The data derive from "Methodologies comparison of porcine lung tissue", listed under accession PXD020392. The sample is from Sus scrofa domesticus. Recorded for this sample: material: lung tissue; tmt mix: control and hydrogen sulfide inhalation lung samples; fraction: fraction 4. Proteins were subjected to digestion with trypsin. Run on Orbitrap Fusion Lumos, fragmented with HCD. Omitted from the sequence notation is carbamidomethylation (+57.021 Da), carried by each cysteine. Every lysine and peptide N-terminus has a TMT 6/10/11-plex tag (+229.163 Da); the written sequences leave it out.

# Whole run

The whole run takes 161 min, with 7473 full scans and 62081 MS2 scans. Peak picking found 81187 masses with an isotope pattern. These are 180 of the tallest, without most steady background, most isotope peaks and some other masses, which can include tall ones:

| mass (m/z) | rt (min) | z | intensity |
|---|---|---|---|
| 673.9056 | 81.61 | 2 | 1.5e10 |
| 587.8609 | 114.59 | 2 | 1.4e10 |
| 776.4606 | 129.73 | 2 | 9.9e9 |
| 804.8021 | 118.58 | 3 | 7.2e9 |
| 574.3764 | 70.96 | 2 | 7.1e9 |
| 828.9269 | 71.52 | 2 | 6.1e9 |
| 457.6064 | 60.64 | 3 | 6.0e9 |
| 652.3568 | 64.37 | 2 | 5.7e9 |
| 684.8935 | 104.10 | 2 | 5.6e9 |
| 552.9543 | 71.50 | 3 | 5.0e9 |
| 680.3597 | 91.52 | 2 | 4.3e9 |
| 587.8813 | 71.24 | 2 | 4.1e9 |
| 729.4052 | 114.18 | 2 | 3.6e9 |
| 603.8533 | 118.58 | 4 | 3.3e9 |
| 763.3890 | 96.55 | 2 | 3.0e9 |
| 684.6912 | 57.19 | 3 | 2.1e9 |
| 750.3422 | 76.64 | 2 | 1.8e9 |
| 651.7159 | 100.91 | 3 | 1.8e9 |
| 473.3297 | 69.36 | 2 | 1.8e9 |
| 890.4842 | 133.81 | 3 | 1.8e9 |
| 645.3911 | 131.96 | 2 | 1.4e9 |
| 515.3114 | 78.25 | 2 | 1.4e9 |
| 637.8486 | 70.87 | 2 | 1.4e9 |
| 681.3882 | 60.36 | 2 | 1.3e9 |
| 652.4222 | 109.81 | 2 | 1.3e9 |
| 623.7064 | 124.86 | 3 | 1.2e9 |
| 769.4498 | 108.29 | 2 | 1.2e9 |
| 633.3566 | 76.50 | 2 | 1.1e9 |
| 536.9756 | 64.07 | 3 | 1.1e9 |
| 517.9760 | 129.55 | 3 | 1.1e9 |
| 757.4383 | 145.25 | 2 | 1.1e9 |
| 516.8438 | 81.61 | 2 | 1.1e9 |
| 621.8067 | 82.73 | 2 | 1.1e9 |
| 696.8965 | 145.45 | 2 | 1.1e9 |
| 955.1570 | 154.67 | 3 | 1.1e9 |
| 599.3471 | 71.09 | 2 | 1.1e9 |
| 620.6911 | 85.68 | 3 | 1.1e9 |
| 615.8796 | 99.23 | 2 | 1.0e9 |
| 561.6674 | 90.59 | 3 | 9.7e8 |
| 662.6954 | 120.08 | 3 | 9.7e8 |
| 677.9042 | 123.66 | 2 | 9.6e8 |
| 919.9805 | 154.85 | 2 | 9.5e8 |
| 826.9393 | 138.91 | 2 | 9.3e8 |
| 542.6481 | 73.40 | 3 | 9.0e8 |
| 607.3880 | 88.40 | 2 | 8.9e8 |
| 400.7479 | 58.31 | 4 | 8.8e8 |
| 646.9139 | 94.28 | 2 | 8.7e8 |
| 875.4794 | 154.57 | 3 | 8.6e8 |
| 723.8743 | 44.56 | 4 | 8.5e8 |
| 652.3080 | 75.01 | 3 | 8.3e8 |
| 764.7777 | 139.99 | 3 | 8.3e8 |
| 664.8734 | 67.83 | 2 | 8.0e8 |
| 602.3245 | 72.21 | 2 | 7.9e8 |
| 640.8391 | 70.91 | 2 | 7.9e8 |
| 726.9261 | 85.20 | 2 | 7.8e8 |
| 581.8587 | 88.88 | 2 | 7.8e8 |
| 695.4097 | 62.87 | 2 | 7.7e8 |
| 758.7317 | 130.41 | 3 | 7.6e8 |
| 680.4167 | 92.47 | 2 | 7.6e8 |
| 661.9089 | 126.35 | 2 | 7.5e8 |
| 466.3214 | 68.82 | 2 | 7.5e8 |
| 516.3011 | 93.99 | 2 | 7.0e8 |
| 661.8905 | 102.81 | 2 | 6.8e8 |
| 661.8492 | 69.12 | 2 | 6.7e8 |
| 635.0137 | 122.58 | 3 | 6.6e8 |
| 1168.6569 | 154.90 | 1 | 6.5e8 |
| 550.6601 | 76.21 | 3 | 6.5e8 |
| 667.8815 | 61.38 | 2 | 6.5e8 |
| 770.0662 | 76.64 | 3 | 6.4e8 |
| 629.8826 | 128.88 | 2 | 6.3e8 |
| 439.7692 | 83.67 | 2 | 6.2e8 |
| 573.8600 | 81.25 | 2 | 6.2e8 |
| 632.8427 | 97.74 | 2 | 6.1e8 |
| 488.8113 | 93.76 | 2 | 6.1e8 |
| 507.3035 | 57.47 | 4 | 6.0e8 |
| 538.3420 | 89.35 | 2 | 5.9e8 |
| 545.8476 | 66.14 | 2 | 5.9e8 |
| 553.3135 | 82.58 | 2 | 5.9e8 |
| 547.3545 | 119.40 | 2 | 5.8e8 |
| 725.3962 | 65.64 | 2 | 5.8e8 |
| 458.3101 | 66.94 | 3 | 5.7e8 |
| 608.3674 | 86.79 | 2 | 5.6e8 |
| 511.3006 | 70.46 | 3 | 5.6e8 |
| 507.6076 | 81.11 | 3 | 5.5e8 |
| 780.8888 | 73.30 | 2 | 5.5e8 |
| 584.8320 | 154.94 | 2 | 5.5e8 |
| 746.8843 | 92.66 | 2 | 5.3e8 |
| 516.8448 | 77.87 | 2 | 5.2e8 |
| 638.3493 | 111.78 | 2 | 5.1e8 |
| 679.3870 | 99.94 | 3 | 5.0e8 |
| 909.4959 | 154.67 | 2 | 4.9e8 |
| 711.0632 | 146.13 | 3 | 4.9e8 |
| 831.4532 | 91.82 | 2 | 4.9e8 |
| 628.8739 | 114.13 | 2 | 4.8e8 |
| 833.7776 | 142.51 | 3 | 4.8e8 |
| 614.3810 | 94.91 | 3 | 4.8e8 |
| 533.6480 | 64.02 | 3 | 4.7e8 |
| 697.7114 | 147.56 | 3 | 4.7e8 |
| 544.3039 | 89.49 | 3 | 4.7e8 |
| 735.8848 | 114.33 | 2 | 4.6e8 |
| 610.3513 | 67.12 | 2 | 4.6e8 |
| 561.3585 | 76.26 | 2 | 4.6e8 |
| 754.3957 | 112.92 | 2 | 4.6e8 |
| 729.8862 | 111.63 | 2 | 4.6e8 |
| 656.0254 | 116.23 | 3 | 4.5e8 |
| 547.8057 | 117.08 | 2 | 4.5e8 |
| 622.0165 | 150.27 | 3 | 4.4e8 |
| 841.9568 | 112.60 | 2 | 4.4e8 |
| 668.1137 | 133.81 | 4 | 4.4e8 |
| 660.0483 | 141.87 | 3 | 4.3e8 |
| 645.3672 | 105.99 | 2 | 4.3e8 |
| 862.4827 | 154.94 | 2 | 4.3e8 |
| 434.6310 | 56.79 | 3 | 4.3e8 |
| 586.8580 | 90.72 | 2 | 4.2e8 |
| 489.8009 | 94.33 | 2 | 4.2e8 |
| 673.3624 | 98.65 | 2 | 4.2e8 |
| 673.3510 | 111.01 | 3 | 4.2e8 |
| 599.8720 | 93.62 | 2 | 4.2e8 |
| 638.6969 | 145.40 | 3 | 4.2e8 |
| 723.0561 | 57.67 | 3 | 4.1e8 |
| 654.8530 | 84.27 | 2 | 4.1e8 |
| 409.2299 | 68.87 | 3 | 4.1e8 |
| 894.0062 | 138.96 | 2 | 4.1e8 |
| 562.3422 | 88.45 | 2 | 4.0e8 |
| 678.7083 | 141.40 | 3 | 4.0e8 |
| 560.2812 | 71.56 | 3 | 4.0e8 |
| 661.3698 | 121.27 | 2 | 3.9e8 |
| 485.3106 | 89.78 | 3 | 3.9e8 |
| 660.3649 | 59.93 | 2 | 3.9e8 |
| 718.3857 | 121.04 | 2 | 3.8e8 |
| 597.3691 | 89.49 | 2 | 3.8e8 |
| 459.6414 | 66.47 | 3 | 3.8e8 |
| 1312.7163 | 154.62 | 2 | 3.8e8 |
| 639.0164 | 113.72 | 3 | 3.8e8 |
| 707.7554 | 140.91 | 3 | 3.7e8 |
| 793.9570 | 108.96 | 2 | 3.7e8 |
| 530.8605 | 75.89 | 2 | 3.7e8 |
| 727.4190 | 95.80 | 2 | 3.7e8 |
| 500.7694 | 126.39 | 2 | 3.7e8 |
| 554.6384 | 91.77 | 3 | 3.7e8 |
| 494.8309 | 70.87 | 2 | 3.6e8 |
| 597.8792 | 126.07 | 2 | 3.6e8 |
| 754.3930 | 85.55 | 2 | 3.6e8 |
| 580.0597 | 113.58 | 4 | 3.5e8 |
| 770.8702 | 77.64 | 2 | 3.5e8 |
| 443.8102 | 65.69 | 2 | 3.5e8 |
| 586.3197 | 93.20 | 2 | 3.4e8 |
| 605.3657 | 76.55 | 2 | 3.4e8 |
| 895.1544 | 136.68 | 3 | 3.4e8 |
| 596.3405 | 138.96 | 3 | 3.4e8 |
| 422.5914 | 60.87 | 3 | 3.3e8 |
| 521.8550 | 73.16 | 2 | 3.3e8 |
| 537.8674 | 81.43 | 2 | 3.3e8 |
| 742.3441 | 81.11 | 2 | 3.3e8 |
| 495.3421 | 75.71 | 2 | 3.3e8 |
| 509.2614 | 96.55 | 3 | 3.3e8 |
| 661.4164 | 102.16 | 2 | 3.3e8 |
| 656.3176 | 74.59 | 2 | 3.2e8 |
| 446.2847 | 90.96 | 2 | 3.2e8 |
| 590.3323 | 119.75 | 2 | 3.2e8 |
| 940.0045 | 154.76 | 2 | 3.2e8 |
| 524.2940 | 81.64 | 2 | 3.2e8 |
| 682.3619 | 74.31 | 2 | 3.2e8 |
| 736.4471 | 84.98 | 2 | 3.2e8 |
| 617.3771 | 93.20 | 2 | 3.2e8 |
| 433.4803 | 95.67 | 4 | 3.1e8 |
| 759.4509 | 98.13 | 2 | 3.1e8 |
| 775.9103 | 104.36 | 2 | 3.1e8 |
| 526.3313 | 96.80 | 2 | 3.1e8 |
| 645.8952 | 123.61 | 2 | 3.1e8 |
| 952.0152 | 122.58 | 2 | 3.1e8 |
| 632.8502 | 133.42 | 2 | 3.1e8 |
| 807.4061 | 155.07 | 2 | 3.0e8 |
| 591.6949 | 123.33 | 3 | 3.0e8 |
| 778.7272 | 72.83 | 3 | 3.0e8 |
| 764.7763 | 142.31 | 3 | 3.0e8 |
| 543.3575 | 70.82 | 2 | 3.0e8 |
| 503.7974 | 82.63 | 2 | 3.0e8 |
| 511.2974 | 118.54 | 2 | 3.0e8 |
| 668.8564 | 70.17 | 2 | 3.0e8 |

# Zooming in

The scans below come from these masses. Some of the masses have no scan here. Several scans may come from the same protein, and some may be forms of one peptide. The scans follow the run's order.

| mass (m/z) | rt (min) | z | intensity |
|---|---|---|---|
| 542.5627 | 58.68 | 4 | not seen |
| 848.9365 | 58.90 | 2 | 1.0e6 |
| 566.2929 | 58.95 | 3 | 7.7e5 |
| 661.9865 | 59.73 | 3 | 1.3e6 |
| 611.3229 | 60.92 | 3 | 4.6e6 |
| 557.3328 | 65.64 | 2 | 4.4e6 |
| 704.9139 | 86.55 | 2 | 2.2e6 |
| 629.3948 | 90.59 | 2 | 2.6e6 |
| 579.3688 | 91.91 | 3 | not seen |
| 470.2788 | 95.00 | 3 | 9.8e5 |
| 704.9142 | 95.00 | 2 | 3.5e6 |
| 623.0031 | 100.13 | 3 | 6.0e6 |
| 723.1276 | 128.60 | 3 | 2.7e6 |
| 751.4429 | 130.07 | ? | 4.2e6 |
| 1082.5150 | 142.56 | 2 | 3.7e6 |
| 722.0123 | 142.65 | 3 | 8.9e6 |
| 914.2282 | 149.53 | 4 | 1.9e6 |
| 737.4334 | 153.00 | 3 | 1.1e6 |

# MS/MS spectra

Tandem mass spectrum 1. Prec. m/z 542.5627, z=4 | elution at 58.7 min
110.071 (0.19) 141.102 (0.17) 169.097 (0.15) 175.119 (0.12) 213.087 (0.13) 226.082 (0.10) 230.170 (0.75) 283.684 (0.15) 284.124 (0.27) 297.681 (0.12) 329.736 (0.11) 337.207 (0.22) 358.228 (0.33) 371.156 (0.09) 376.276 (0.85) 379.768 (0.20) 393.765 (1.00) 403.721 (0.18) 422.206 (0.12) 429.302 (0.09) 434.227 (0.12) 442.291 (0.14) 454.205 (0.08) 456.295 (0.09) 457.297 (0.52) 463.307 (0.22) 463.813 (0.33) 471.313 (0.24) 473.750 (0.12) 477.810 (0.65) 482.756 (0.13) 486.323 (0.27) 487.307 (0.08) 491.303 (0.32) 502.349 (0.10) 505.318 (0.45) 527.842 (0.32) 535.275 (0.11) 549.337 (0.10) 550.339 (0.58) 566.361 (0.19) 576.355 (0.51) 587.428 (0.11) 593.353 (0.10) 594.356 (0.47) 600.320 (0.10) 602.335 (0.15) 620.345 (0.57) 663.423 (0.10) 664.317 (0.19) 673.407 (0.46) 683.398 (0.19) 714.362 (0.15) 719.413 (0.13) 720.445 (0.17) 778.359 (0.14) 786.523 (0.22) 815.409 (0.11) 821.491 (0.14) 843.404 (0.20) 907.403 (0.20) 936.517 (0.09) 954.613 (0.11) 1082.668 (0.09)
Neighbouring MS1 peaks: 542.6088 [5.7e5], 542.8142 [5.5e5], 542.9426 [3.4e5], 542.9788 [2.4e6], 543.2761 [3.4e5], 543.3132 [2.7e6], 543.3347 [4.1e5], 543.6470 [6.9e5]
ID: KAQPAQPADEPAEK
P(correct): 0.99
Source protein: Proteasome subunit alpha type (PSMA1, A0A8D1HZD4)
Peak identities: b3^2 (393.765), y1 (376.276), tag ion (230.170), b5^2 (477.810), y3 (576.355), y4 (673.407), y2 (505.318), int. PAD (284.124), b3 (786.523), y4^2 (337.207), b9^2 (683.398), b4^2 (442.291), b5 (954.613), b2^2 (329.736), b1 (587.428), b6 (1082.668), y2-18 (487.307)
Apparently also in the isolation window: GM[Oxidation]TENEVEDK (3+, m/z 542.61): b2 (434.227), y2 (491.303), b3 (535.275), y3 (620.345), b4 (664.317), y4 (719.413), b5 (778.359), b6 (907.403)

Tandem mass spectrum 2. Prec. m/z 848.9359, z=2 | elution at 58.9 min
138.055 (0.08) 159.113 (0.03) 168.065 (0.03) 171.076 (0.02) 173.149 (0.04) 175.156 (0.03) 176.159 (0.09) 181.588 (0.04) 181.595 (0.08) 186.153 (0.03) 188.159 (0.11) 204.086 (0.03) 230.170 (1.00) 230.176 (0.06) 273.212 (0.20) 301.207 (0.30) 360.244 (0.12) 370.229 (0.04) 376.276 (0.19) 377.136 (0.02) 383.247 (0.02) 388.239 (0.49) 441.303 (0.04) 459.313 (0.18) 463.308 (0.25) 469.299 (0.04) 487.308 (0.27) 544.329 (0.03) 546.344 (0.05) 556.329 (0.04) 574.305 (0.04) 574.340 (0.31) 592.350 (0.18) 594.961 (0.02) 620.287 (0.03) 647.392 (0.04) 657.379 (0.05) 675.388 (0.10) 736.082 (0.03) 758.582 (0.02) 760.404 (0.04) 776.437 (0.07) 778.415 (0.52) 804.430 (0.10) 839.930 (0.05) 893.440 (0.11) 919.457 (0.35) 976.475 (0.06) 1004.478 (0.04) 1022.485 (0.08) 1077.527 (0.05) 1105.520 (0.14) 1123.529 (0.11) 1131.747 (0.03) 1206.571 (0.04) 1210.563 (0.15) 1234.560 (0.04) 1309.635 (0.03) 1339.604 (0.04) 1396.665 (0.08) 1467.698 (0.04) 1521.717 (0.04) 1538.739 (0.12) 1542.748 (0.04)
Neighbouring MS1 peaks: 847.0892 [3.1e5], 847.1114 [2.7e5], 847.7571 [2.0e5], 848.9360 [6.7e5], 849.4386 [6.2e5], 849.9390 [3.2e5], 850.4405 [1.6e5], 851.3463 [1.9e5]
ID: ASVSTEDGEESK
P(correct): 0.99
Source protein: Interleukin-1 receptor-associated kinase 3 (A0A8D0V7C3)
Peak identities: tag ion (230.170), y5 (778.415), b2 (388.239), b7 (919.457), b4 (574.340), b1 (301.207), b3 (487.308), y2 (463.308), a1 (273.212), y1 (376.276), a3 (459.313), y3 (592.350), y9 (1210.563), b9 (1105.520), a2 (360.244), y6 (893.440), y8 (1123.529), b5 (675.388), b6 (804.430), y11 (1396.665), y7 (1022.485), a6 (776.437), b8 (976.475), a9 (1077.527), a4 (546.344), b5-18 (657.379), parent-18^2 (839.930), a10 (1206.571), b4-18 (556.329), b3-18 (469.299), y7-18 (1004.478), a5 (647.392), b10 (1234.560), b2-18 (370.229), y5-18 (760.404), y10 (1309.635)

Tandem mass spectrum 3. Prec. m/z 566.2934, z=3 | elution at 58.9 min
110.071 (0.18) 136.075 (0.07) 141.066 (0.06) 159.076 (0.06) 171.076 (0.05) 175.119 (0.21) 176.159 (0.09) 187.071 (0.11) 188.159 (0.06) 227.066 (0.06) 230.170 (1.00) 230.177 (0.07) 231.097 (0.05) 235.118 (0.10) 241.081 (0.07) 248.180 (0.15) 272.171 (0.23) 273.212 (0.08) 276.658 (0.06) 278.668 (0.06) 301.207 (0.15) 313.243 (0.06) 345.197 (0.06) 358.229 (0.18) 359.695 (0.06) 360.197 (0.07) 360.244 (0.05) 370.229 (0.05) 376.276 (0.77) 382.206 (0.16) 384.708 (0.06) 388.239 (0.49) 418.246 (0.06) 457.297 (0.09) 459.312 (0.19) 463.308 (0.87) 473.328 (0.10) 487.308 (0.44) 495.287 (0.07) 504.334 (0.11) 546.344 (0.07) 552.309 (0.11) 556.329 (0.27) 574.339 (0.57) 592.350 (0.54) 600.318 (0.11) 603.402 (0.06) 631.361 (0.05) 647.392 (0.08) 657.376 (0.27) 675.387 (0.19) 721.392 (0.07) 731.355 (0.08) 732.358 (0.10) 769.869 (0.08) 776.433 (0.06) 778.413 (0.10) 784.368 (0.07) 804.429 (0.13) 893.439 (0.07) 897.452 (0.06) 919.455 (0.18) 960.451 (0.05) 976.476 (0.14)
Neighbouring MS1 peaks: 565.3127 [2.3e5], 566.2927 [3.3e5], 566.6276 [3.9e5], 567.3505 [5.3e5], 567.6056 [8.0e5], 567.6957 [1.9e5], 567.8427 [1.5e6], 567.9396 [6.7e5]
Same neutral mass as scan 2, in a different charge state and at about the same time. The peaks in common include scan 2's b6, b7, b8, y1, y2, y3, y5 and y6.
ID: ASVSTEDGEESK
P(correct): 0.99
Source protein: Interleukin-1 receptor-associated kinase 3 (A0A8D0V7C3)
Peak identities: tag ion (230.170), y2 (463.308), y1 (376.276), b4 (574.339), y3 (592.350), b2 (388.239), b3 (487.308), b4-18 (556.329), b5-18 (657.376), a3 (459.312), b5 (675.387), b7 (919.455), b1 (301.207), b8 (976.476), b6 (804.429), int. GE (187.071), y5 (778.413), a1 (273.212), a5 (647.392), a4 (546.344), y6 (893.439), y4 (721.392), int. GE-28 (159.076), a6 (776.433), int. TE (231.097), a2 (360.244), b2-18 (370.229)

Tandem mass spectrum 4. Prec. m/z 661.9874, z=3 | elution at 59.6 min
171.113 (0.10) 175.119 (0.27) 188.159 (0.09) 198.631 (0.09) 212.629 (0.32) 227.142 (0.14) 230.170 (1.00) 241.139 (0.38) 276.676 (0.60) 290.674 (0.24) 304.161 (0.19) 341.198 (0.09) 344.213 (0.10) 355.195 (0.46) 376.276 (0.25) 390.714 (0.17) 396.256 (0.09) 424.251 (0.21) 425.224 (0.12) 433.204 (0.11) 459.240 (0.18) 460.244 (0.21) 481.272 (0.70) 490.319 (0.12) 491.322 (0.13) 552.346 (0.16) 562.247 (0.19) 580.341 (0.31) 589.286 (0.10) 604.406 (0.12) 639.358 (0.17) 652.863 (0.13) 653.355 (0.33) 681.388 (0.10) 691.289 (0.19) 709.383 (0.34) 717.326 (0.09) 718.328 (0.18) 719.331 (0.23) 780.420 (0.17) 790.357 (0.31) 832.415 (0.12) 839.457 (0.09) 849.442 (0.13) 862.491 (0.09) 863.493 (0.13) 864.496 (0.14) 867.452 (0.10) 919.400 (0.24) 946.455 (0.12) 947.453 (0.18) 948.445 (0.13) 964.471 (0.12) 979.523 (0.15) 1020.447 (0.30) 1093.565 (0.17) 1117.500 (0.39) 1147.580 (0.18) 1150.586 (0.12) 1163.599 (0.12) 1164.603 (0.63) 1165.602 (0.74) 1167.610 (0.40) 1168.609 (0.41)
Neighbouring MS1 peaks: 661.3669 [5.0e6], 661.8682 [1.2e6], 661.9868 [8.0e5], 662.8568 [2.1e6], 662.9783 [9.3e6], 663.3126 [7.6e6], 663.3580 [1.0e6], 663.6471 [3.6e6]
ID: GHGVEASPTEVEEEER
P(correct): 0.99
Source protein: BOD1/SHG1 domain-containing protein (BOD1L1, A0A8D2CFA6)
Peak identities: tag ion (230.170), b3 (481.272), b5^2 (355.195), y9 (1117.500), b3^2 (241.139), b5 (709.383), b2^2 (212.629), b4 (580.341), y6 (790.357), y8 (1020.447), y1 (175.119), y7 (919.400), b4^2 (290.674), b2 (424.251), y2 (304.161), y5 (691.289), y4 (562.247), b6 (780.420), b6^2 (390.714), a4 (552.346), b7-18 (849.442), b7-18^2 (425.224), y3 (433.204), b7 (867.452), a5 (681.388), a2 (396.256), a7 (839.457)

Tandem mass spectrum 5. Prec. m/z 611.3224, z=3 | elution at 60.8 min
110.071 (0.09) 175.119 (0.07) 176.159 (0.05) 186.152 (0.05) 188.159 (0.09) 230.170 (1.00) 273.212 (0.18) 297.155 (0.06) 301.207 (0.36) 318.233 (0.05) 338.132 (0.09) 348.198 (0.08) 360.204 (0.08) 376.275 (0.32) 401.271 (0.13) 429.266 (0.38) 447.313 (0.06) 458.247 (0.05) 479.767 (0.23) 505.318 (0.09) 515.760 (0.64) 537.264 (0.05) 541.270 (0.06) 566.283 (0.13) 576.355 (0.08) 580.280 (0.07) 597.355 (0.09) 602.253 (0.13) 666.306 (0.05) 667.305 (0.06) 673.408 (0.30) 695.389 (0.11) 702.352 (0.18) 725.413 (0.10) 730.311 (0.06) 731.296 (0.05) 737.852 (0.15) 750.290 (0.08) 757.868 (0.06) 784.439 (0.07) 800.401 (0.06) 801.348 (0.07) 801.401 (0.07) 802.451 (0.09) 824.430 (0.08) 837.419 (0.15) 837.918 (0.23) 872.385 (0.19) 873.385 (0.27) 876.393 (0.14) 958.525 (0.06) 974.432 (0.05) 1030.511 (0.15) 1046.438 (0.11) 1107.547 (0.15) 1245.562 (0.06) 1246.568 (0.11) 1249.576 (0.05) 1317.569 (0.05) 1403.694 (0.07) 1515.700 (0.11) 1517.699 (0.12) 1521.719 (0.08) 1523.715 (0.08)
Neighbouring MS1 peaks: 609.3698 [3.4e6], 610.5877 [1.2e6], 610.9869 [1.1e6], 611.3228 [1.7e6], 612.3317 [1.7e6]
Relative to scan 1, the neutral mass is about 335.28 Da lighter. Recurring here: that scan's y1, y2, y3 and y4.
ID: AQPAQPADEPAEK plus a sodium ion in place of a proton (+21.982 Da), site not determined
P(correct): 0.90
Source protein: Proteasome subunit alpha type (PSMA1, A0A8D1HZD4)
Peak identities: tag ion (230.170), b2 (429.266), b1 (301.207), y1 (376.275), y4 (673.408), a1 (273.212), y11^2 (702.352), b8 (1030.511), y8 (1107.547), a2 (401.271), int. PAQPAD[Cation:Na] (602.253), b5 (725.413), y2 (505.318), b4 (597.355), y5 (802.451), y3 (576.355), y5-18 (784.439), y11 (1403.694), int. QPA (297.155), y12-17^2 (757.868)

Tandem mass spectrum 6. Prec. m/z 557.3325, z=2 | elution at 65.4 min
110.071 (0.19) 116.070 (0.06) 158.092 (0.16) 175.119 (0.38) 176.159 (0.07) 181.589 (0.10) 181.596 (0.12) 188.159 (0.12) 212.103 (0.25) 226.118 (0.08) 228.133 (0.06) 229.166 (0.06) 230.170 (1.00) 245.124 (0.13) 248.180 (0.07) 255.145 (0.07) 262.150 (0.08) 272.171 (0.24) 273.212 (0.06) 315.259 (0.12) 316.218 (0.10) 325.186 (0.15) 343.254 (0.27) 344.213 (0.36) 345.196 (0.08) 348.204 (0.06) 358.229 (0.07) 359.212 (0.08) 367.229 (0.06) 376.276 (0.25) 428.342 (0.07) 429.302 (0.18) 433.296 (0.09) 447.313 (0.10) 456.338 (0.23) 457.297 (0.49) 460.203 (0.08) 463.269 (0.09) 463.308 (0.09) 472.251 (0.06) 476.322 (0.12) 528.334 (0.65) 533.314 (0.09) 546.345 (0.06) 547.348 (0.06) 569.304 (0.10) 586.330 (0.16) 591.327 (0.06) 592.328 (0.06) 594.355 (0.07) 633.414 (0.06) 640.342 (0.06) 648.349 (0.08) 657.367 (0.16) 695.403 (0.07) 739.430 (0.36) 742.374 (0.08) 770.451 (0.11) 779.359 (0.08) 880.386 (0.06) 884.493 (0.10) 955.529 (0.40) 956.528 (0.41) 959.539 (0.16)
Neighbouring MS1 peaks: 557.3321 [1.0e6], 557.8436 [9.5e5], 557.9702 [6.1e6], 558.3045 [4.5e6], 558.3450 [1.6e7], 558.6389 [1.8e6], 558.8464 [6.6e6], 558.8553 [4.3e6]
ID: NIAPNISR
P(correct): 0.99
Source protein: Serrate RNA effector molecule homolog (SRRT, A0A8D1RQC7)
Peak identities: tag ion (230.170), b3 (528.334), b2 (457.297), y1 (175.119), b5 (739.430), b1 (344.213), a2 (429.302), y1-17 (158.092), y5 (586.330), y6 (657.367), int. PNI (325.186), y2-17 (245.124), y7 (770.451), a1 (316.218), y5-17 (569.304), y2 (262.150), y6-17 (640.342), y4-17 (472.251)

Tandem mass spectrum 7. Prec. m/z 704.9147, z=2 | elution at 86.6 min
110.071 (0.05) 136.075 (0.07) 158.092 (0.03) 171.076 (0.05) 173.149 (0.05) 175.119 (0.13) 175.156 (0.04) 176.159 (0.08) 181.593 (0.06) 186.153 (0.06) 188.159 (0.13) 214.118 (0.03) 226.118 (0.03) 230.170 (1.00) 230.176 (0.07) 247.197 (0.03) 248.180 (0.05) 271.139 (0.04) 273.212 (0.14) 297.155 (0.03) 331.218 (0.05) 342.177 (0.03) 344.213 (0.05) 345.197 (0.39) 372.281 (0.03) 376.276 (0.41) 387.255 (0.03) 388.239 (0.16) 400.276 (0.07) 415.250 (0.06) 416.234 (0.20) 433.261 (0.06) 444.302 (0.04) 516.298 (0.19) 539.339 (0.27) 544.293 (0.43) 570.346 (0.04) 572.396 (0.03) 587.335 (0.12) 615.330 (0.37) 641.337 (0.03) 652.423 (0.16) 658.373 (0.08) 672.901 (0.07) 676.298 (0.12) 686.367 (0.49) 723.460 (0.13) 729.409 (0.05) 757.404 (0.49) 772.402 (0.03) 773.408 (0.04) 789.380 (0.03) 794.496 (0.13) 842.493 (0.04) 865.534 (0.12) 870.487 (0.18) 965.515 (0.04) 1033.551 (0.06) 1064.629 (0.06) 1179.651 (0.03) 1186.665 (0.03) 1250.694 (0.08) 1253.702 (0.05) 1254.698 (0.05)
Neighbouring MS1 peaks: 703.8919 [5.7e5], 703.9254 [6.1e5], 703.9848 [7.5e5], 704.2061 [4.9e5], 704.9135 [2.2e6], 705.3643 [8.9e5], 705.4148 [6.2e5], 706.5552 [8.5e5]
ID: N[Deamidated]AQAAALYK
P(correct): 0.99
Source protein: Macrophage-capping protein (CAPG, A0A8D1VIE7)
Peak identities: tag ion (230.170), b5 (686.367), b6 (757.404), b3 (544.293), y1 (376.276), b1 (345.197), b4 (615.330), y2 (539.339), b2 (416.234), a3 (516.298), b7 (870.487), y3 (652.423), a2 (388.239), y4 (723.460), y5 (794.496), a4 (587.335), y6 (865.534), a5 (658.373), immonium Y (136.075), y8 (1064.629), b8 (1033.551), a6 (729.409), int. AQA (271.139), a7 (842.493), int. AQAA (342.177), int. AAA (214.118)

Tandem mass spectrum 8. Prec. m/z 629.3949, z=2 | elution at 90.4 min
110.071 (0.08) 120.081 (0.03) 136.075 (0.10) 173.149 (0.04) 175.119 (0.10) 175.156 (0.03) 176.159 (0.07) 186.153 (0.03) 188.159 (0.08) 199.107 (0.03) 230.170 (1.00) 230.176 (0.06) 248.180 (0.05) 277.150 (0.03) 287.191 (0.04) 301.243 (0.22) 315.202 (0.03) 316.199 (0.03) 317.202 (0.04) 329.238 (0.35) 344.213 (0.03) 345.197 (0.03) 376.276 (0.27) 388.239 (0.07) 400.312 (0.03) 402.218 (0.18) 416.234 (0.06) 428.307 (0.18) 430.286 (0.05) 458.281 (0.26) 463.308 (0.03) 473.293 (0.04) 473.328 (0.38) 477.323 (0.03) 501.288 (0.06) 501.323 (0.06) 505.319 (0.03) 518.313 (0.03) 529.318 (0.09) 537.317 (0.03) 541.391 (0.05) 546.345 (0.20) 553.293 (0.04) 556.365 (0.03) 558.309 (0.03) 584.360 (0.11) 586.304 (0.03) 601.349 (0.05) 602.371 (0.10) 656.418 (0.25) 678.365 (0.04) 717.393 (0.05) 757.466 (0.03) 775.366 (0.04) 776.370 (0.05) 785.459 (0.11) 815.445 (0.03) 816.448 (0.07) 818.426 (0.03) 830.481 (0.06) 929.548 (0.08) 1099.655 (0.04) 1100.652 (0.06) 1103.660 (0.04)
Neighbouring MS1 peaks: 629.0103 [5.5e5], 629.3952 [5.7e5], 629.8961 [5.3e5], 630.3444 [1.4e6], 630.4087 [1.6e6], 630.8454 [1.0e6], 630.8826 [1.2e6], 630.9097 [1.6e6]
ID: VVLDEPK
P(correct): 0.99
Source protein: Interleukin-1 receptor-associated kinase 3 (A0A8D0V7C3)
Peak identities: tag ion (230.170), y2 (473.328), b1 (329.238), y1 (376.276), b4 (656.418), a1 (301.243), b2 (428.307), y3-18 (584.360), b5 (785.459), y3 (602.371), y6 (929.548), y5 (830.481), b3 (541.391), y4 (717.393), a5 (757.466), a2 (400.312)

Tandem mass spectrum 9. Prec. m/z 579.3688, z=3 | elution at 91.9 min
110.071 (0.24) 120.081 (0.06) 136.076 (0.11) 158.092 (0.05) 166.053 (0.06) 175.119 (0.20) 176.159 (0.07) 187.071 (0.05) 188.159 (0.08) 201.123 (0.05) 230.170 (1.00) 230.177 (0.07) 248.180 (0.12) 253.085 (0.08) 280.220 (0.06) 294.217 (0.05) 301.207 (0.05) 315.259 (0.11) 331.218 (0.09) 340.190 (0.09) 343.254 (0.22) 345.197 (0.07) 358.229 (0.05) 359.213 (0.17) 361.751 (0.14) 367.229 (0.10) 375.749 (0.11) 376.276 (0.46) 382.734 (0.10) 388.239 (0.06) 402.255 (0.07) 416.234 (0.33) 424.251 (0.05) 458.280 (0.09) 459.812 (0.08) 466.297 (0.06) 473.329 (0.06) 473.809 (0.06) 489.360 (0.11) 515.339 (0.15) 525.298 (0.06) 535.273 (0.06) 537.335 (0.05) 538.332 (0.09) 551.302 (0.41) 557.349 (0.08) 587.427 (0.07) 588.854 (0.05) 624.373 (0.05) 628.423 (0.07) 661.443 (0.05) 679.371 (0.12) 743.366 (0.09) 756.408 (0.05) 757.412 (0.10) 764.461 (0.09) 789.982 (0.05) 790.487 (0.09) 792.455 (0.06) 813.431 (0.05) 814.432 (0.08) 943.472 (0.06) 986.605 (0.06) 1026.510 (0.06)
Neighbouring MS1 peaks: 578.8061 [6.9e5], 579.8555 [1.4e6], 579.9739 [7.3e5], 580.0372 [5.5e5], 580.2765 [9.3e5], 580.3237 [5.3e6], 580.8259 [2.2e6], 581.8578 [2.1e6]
ID: KYPVETALK
P(correct): 0.99
Source protein: BOD1/SHG1 domain-containing protein (BOD1L1, A0A8D2CFA6)
Peak identities: tag ion (230.170), y1 (376.276), immonium Y (136.076), b2^2 (375.749), y2 (489.360), b5^2 (538.332), y5 (790.487), b1 (587.427), y7 (986.605), b4^2 (473.809), b1^2 (294.217), b6^2 (588.854), b7^2 (624.373), y4 (661.443)

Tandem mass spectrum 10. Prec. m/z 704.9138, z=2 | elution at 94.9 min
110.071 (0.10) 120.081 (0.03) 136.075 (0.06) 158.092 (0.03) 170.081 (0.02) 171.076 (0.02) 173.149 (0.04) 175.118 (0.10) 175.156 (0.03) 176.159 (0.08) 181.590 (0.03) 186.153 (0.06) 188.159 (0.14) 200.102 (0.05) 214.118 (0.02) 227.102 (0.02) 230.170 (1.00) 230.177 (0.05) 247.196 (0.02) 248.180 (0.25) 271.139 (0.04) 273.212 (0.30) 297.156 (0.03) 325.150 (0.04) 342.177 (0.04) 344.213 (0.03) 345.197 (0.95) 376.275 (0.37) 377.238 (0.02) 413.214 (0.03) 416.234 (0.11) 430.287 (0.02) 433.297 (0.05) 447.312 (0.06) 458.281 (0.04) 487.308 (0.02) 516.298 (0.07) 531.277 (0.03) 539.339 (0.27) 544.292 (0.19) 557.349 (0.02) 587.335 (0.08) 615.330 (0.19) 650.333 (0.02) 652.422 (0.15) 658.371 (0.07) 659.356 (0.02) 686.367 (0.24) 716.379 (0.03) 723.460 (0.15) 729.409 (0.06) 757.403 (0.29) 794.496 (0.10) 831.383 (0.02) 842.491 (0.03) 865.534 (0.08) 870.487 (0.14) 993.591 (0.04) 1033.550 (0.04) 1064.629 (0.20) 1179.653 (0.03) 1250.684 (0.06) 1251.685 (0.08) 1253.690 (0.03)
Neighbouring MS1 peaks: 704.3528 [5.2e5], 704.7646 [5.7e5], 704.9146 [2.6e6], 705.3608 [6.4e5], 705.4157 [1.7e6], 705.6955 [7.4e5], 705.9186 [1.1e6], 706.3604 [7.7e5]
The same precursor as scan 7, but 8 min later. Recurring here: scan 7's b8, y1, y2, y3, y4, y5, y6 and y8.
ID: N[Deamidated]AQAAALYK
P(correct): 0.99
Source protein: Macrophage-capping protein (CAPG, A0A8D1VIE7)
Peak identities: tag ion (230.170), b1 (345.197), y1 (376.275), b6 (757.403), y2 (539.339), b5 (686.367), y8 (1064.629), b4 (615.330), b3 (544.292), y3 (652.422), y4 (723.460), b7 (870.487), b2 (416.234), y5 (794.496), a4 (587.335), y6 (865.534), a5 (658.371), a3 (516.298), immonium Y (136.075), a6 (729.409), int. AQ (200.102), int. AQAA (342.177), y7 (993.591), int. AQA (271.139), b8 (1033.550), a7 (842.491), int. AAA (214.118)

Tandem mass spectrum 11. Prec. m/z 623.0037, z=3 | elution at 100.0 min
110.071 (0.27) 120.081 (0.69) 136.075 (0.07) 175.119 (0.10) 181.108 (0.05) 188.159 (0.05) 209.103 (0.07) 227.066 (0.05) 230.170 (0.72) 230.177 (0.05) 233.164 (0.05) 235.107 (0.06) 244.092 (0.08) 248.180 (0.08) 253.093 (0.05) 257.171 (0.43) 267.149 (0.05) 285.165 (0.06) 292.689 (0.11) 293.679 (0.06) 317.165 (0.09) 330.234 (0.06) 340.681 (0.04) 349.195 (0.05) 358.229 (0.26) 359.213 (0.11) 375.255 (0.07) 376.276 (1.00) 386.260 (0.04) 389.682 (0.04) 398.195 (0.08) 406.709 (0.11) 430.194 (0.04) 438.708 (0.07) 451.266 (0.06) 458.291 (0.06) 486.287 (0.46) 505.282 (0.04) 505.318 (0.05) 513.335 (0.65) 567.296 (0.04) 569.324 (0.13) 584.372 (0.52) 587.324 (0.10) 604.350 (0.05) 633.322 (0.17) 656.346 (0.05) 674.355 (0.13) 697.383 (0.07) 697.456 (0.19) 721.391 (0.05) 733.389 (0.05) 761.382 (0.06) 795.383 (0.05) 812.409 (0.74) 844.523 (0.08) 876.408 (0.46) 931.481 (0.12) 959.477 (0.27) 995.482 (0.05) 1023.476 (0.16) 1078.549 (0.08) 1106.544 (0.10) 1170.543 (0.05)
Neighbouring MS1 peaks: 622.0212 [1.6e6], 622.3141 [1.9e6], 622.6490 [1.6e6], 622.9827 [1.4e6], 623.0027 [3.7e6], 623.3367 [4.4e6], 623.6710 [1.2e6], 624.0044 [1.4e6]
ID: QQM[Oxidation]QDFFLAHK
P(correct): 0.99
Source protein: Serrate RNA effector molecule homolog (SRRT, A0A8D1RQC7)
Peak identities: y1 (376.276), b5-64 (812.409), tag ion (230.170), immonium F (120.081), y2 (513.335), y3 (584.372), b5 (876.408), b2 (486.287), y2^2 (257.171), immonium H (110.071), b6-64 (959.477), b1 (358.229), y4 (697.456), b3 (633.322), b6 (1023.476), b3-64 (569.324), y3^2 (292.689), b7-64 (1106.544), y5 (844.523), int. QD (244.092), b4-64 (697.383), int. AH (209.103), a1 (330.234), a2 (458.291), b4 (761.382), a6 (995.482), a4 (733.389), int. AH-28 (181.108), b7 (1170.543)

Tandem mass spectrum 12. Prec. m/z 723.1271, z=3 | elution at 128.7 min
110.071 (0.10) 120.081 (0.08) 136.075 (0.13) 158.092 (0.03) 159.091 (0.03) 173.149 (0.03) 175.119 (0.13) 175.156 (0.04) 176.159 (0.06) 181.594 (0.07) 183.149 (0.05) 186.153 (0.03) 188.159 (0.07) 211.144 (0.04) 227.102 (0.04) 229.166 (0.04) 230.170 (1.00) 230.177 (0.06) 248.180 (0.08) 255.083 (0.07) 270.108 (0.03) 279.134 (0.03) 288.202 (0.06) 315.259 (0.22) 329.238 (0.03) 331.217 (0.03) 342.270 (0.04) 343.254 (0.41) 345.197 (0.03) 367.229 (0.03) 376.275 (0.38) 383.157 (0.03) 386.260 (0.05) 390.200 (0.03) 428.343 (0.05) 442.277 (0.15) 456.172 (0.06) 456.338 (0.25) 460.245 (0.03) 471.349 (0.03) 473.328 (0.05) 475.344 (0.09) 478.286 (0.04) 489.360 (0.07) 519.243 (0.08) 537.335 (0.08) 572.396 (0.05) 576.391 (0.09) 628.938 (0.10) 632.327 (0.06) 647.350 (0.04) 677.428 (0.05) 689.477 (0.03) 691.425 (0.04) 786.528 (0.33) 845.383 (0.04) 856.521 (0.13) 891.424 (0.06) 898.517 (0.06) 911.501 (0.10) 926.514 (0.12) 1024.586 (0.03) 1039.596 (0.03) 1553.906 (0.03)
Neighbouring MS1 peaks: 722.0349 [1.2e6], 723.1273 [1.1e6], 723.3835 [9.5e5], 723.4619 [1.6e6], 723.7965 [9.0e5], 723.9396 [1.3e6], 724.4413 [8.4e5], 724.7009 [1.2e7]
ID: IIPENDLKPLTVK
P(correct): 0.99
Source protein: Bromodomain PHD finger transcription factor (BPTF, A0A8D1UCH7)
Peak identities: tag ion (230.170), b1 (343.254), y1 (376.275), y5 (786.528), b2 (456.338), a1 (315.259), y11^2 (856.521), int. PENDLK (926.514), b6 (911.501), y7^2 (628.938), y3 (576.391), y2 (475.344), int. PEND (456.172), y6^2 (572.396), a2 (428.343), b8^2 (691.425), b7 (1024.586), y4 (689.477)

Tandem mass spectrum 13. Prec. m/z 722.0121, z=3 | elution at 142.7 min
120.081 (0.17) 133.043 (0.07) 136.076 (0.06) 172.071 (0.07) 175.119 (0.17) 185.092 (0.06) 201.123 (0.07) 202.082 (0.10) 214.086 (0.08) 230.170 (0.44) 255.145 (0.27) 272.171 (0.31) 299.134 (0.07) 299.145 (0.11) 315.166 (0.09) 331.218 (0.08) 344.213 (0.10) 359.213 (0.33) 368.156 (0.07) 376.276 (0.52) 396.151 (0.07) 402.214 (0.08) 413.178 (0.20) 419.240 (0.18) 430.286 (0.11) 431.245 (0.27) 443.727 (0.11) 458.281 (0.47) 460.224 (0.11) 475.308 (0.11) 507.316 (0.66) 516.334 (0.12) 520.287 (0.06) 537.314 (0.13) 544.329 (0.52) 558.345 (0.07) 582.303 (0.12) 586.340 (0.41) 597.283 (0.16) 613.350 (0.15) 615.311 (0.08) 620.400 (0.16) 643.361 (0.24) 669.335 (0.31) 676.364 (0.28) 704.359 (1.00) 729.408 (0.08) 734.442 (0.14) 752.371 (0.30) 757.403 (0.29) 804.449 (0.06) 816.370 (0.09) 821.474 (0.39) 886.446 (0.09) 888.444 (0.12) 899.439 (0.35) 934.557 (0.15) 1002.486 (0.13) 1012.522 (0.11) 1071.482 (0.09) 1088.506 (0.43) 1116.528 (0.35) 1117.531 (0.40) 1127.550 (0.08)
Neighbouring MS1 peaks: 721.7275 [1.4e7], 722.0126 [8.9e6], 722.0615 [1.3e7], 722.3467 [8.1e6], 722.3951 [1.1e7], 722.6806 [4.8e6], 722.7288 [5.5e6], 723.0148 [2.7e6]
ID: EVQGNESDLFM[Oxidation]SYFPR
P(correct): 0.99
Source protein: Macrophage-capping protein (CAPG, A0A8D1VIE7)
Peak identities: b2 (458.281), tag ion (230.170), b8 (1088.506), b3 (586.340), y7-64 (899.439), b1 (359.213), y2 (272.171), y5 (669.335), y6-64 (752.371), b5 (757.403), y2-17 (255.145), b4 (643.361), y3 (419.240), immonium F (120.081), y1 (175.119), y4 (582.303), y8-64 (1012.522), a2 (430.286), b8-17 (1071.482), y6 (816.370), b6 (886.446), a1 (331.218), a5 (729.408), y9-64 (1127.550), y3-17 (402.214), a3 (558.345), immonium Y (136.076)
Apparently also in the isolation window: NSLCPSGGNIISNLMK (3+, m/z 721.73): y1 (376.276), b2 (431.245), y2 (507.316), b3 (544.329), y3 (620.400), b4 (704.359), y4 (734.442), y5 (821.474), b6 (888.444), y6 (934.557), b8 (1002.486), b9 (1116.528)

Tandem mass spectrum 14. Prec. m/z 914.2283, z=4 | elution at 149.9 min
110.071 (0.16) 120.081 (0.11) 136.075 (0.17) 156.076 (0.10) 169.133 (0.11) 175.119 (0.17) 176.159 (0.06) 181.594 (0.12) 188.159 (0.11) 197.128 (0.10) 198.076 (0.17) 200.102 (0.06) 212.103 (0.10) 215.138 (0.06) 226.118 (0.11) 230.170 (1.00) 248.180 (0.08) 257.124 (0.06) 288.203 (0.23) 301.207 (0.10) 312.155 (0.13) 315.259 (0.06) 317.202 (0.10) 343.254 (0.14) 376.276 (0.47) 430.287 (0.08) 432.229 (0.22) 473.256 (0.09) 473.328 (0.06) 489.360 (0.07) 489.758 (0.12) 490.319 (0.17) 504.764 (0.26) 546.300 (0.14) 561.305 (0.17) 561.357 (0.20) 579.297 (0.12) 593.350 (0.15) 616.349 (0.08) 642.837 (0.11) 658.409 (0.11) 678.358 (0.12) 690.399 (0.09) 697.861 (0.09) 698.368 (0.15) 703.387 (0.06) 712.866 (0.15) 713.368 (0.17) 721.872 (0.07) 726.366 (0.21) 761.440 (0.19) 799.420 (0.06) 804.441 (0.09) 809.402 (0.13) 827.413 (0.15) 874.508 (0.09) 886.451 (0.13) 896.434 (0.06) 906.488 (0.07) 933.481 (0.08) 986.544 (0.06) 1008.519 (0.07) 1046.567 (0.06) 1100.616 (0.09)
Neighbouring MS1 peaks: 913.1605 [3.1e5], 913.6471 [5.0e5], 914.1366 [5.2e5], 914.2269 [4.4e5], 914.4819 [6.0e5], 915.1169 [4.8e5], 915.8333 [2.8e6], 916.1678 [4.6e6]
ID: no confident match

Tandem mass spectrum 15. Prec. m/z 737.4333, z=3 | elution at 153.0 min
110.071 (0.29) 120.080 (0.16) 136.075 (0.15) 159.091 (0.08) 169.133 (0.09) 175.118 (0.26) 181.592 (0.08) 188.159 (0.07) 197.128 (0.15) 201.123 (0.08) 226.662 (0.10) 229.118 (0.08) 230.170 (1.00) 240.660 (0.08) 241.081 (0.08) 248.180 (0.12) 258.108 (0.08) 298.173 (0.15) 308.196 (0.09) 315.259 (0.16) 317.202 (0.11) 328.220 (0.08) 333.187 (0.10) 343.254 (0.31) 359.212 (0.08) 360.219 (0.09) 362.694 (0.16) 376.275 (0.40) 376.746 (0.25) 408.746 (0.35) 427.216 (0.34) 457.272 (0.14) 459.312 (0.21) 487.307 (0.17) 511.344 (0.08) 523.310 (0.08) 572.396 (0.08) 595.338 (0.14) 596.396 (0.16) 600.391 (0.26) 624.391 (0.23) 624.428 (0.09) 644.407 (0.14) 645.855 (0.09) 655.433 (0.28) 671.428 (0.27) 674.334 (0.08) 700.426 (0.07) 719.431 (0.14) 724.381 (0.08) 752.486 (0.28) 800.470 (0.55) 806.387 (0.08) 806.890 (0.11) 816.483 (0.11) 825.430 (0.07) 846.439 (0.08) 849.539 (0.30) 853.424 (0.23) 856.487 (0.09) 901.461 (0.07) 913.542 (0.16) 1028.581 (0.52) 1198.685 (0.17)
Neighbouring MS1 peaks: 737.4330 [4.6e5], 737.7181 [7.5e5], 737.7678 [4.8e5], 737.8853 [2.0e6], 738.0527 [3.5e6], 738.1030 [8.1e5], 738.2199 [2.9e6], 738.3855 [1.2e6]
ID: LGSIAEIDLGVPPPVM[Oxidation]K
P(correct): 0.99
Source protein: Serrate RNA effector molecule homolog (SRRT, A0A8D1RQC7)
Peak identities: tag ion (230.170), b6 (800.470), b8 (1028.581), y1 (376.275), y5^2 (408.746), b1 (343.254), y6-64 (849.539), y5-64 (752.486), y4-64 (655.433), b5 (671.428), b4 (600.391), y5-64^2 (376.746), a3 (459.312), b3 (487.307), b10 (1198.685), a1 (315.259), y6^2 (457.272), y4 (719.431), y5 (816.483), y4^2 (360.219), y4-64^2 (328.220), a4 (572.396), y2 (523.310)

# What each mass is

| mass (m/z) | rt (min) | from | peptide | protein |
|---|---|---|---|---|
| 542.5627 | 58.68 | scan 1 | KAQPAQPADEPAEK | PSMA1 |
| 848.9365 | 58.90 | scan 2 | ASVSTEDGEESK | Interleukin-1 receptor-associated kinase 3 (A0A8D0V7C3) |
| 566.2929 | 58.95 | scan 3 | ASVSTEDGEESK | Interleukin-1 receptor-associated kinase 3 (A0A8D0V7C3) |
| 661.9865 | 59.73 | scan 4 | GHGVEASPTEVEEEER | BOD1L1 |
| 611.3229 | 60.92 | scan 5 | AQPAQPADEPAEK with a sodium ion in place of a proton (+21.982 Da) (unlocalised) | PSMA1 |
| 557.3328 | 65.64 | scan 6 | NIAPNISR | SRRT |
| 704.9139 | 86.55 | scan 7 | N[Deamidated]AQAAALYK | CAPG |
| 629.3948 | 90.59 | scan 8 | VVLDEPK | Interleukin-1 receptor-associated kinase 3 (A0A8D0V7C3) |
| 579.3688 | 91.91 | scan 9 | KYPVETALK | BOD1L1 |
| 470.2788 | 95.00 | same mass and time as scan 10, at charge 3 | N[Deamidated]AQAAALYK | CAPG |
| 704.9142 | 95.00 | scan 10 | N[Deamidated]AQAAALYK | CAPG |
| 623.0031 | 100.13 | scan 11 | QQM[Oxidation]QDFFLAHK | SRRT |
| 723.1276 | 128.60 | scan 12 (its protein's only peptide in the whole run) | IIPENDLKPLTVK | BPTF (rests on one peptide) |
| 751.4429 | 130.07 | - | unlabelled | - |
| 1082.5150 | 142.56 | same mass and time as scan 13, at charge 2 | EVQGNESDLFM[Oxidation]SYFPR | CAPG |
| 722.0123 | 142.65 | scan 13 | EVQGNESDLFM[Oxidation]SYFPR | CAPG |
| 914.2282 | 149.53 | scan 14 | unlabelled | - |
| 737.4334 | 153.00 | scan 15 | LGSIAEIDLGVPPPVM[Oxidation]K | SRRT |

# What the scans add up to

- Scans 1 and 5: 2 peptides of Proteasome subunit alpha type (PSMA1, A0A8D1HZD4). These scans cover residues 249-262 of its 269 residues.
- Scans 2, 3 and 8: 2 peptides of Interleukin-1 receptor-associated kinase 3 (A0A8D0V7C3). These scans cover residues 515-521 and 739-750 of its 752 residues.
- Scans 4 and 9: 2 peptides of BOD1/SHG1 domain-containing protein (BOD1L1, A0A8D2CFA6). These scans cover residues 2692-2707 and 2823-2831 of its 2994 residues.
- Scans 6, 11 and 15: 3 peptides of Serrate RNA effector molecule homolog (SRRT, A0A8D1RQC7). These scans cover residues 80-96, 128-138 and 372-379 of its 821 residues.
- Scans 7, 10 and 13: 2 peptides of Macrophage-capping protein (CAPG, A0A8D1VIE7). These scans cover residues 304-319 and 453-461 of its 556 residues.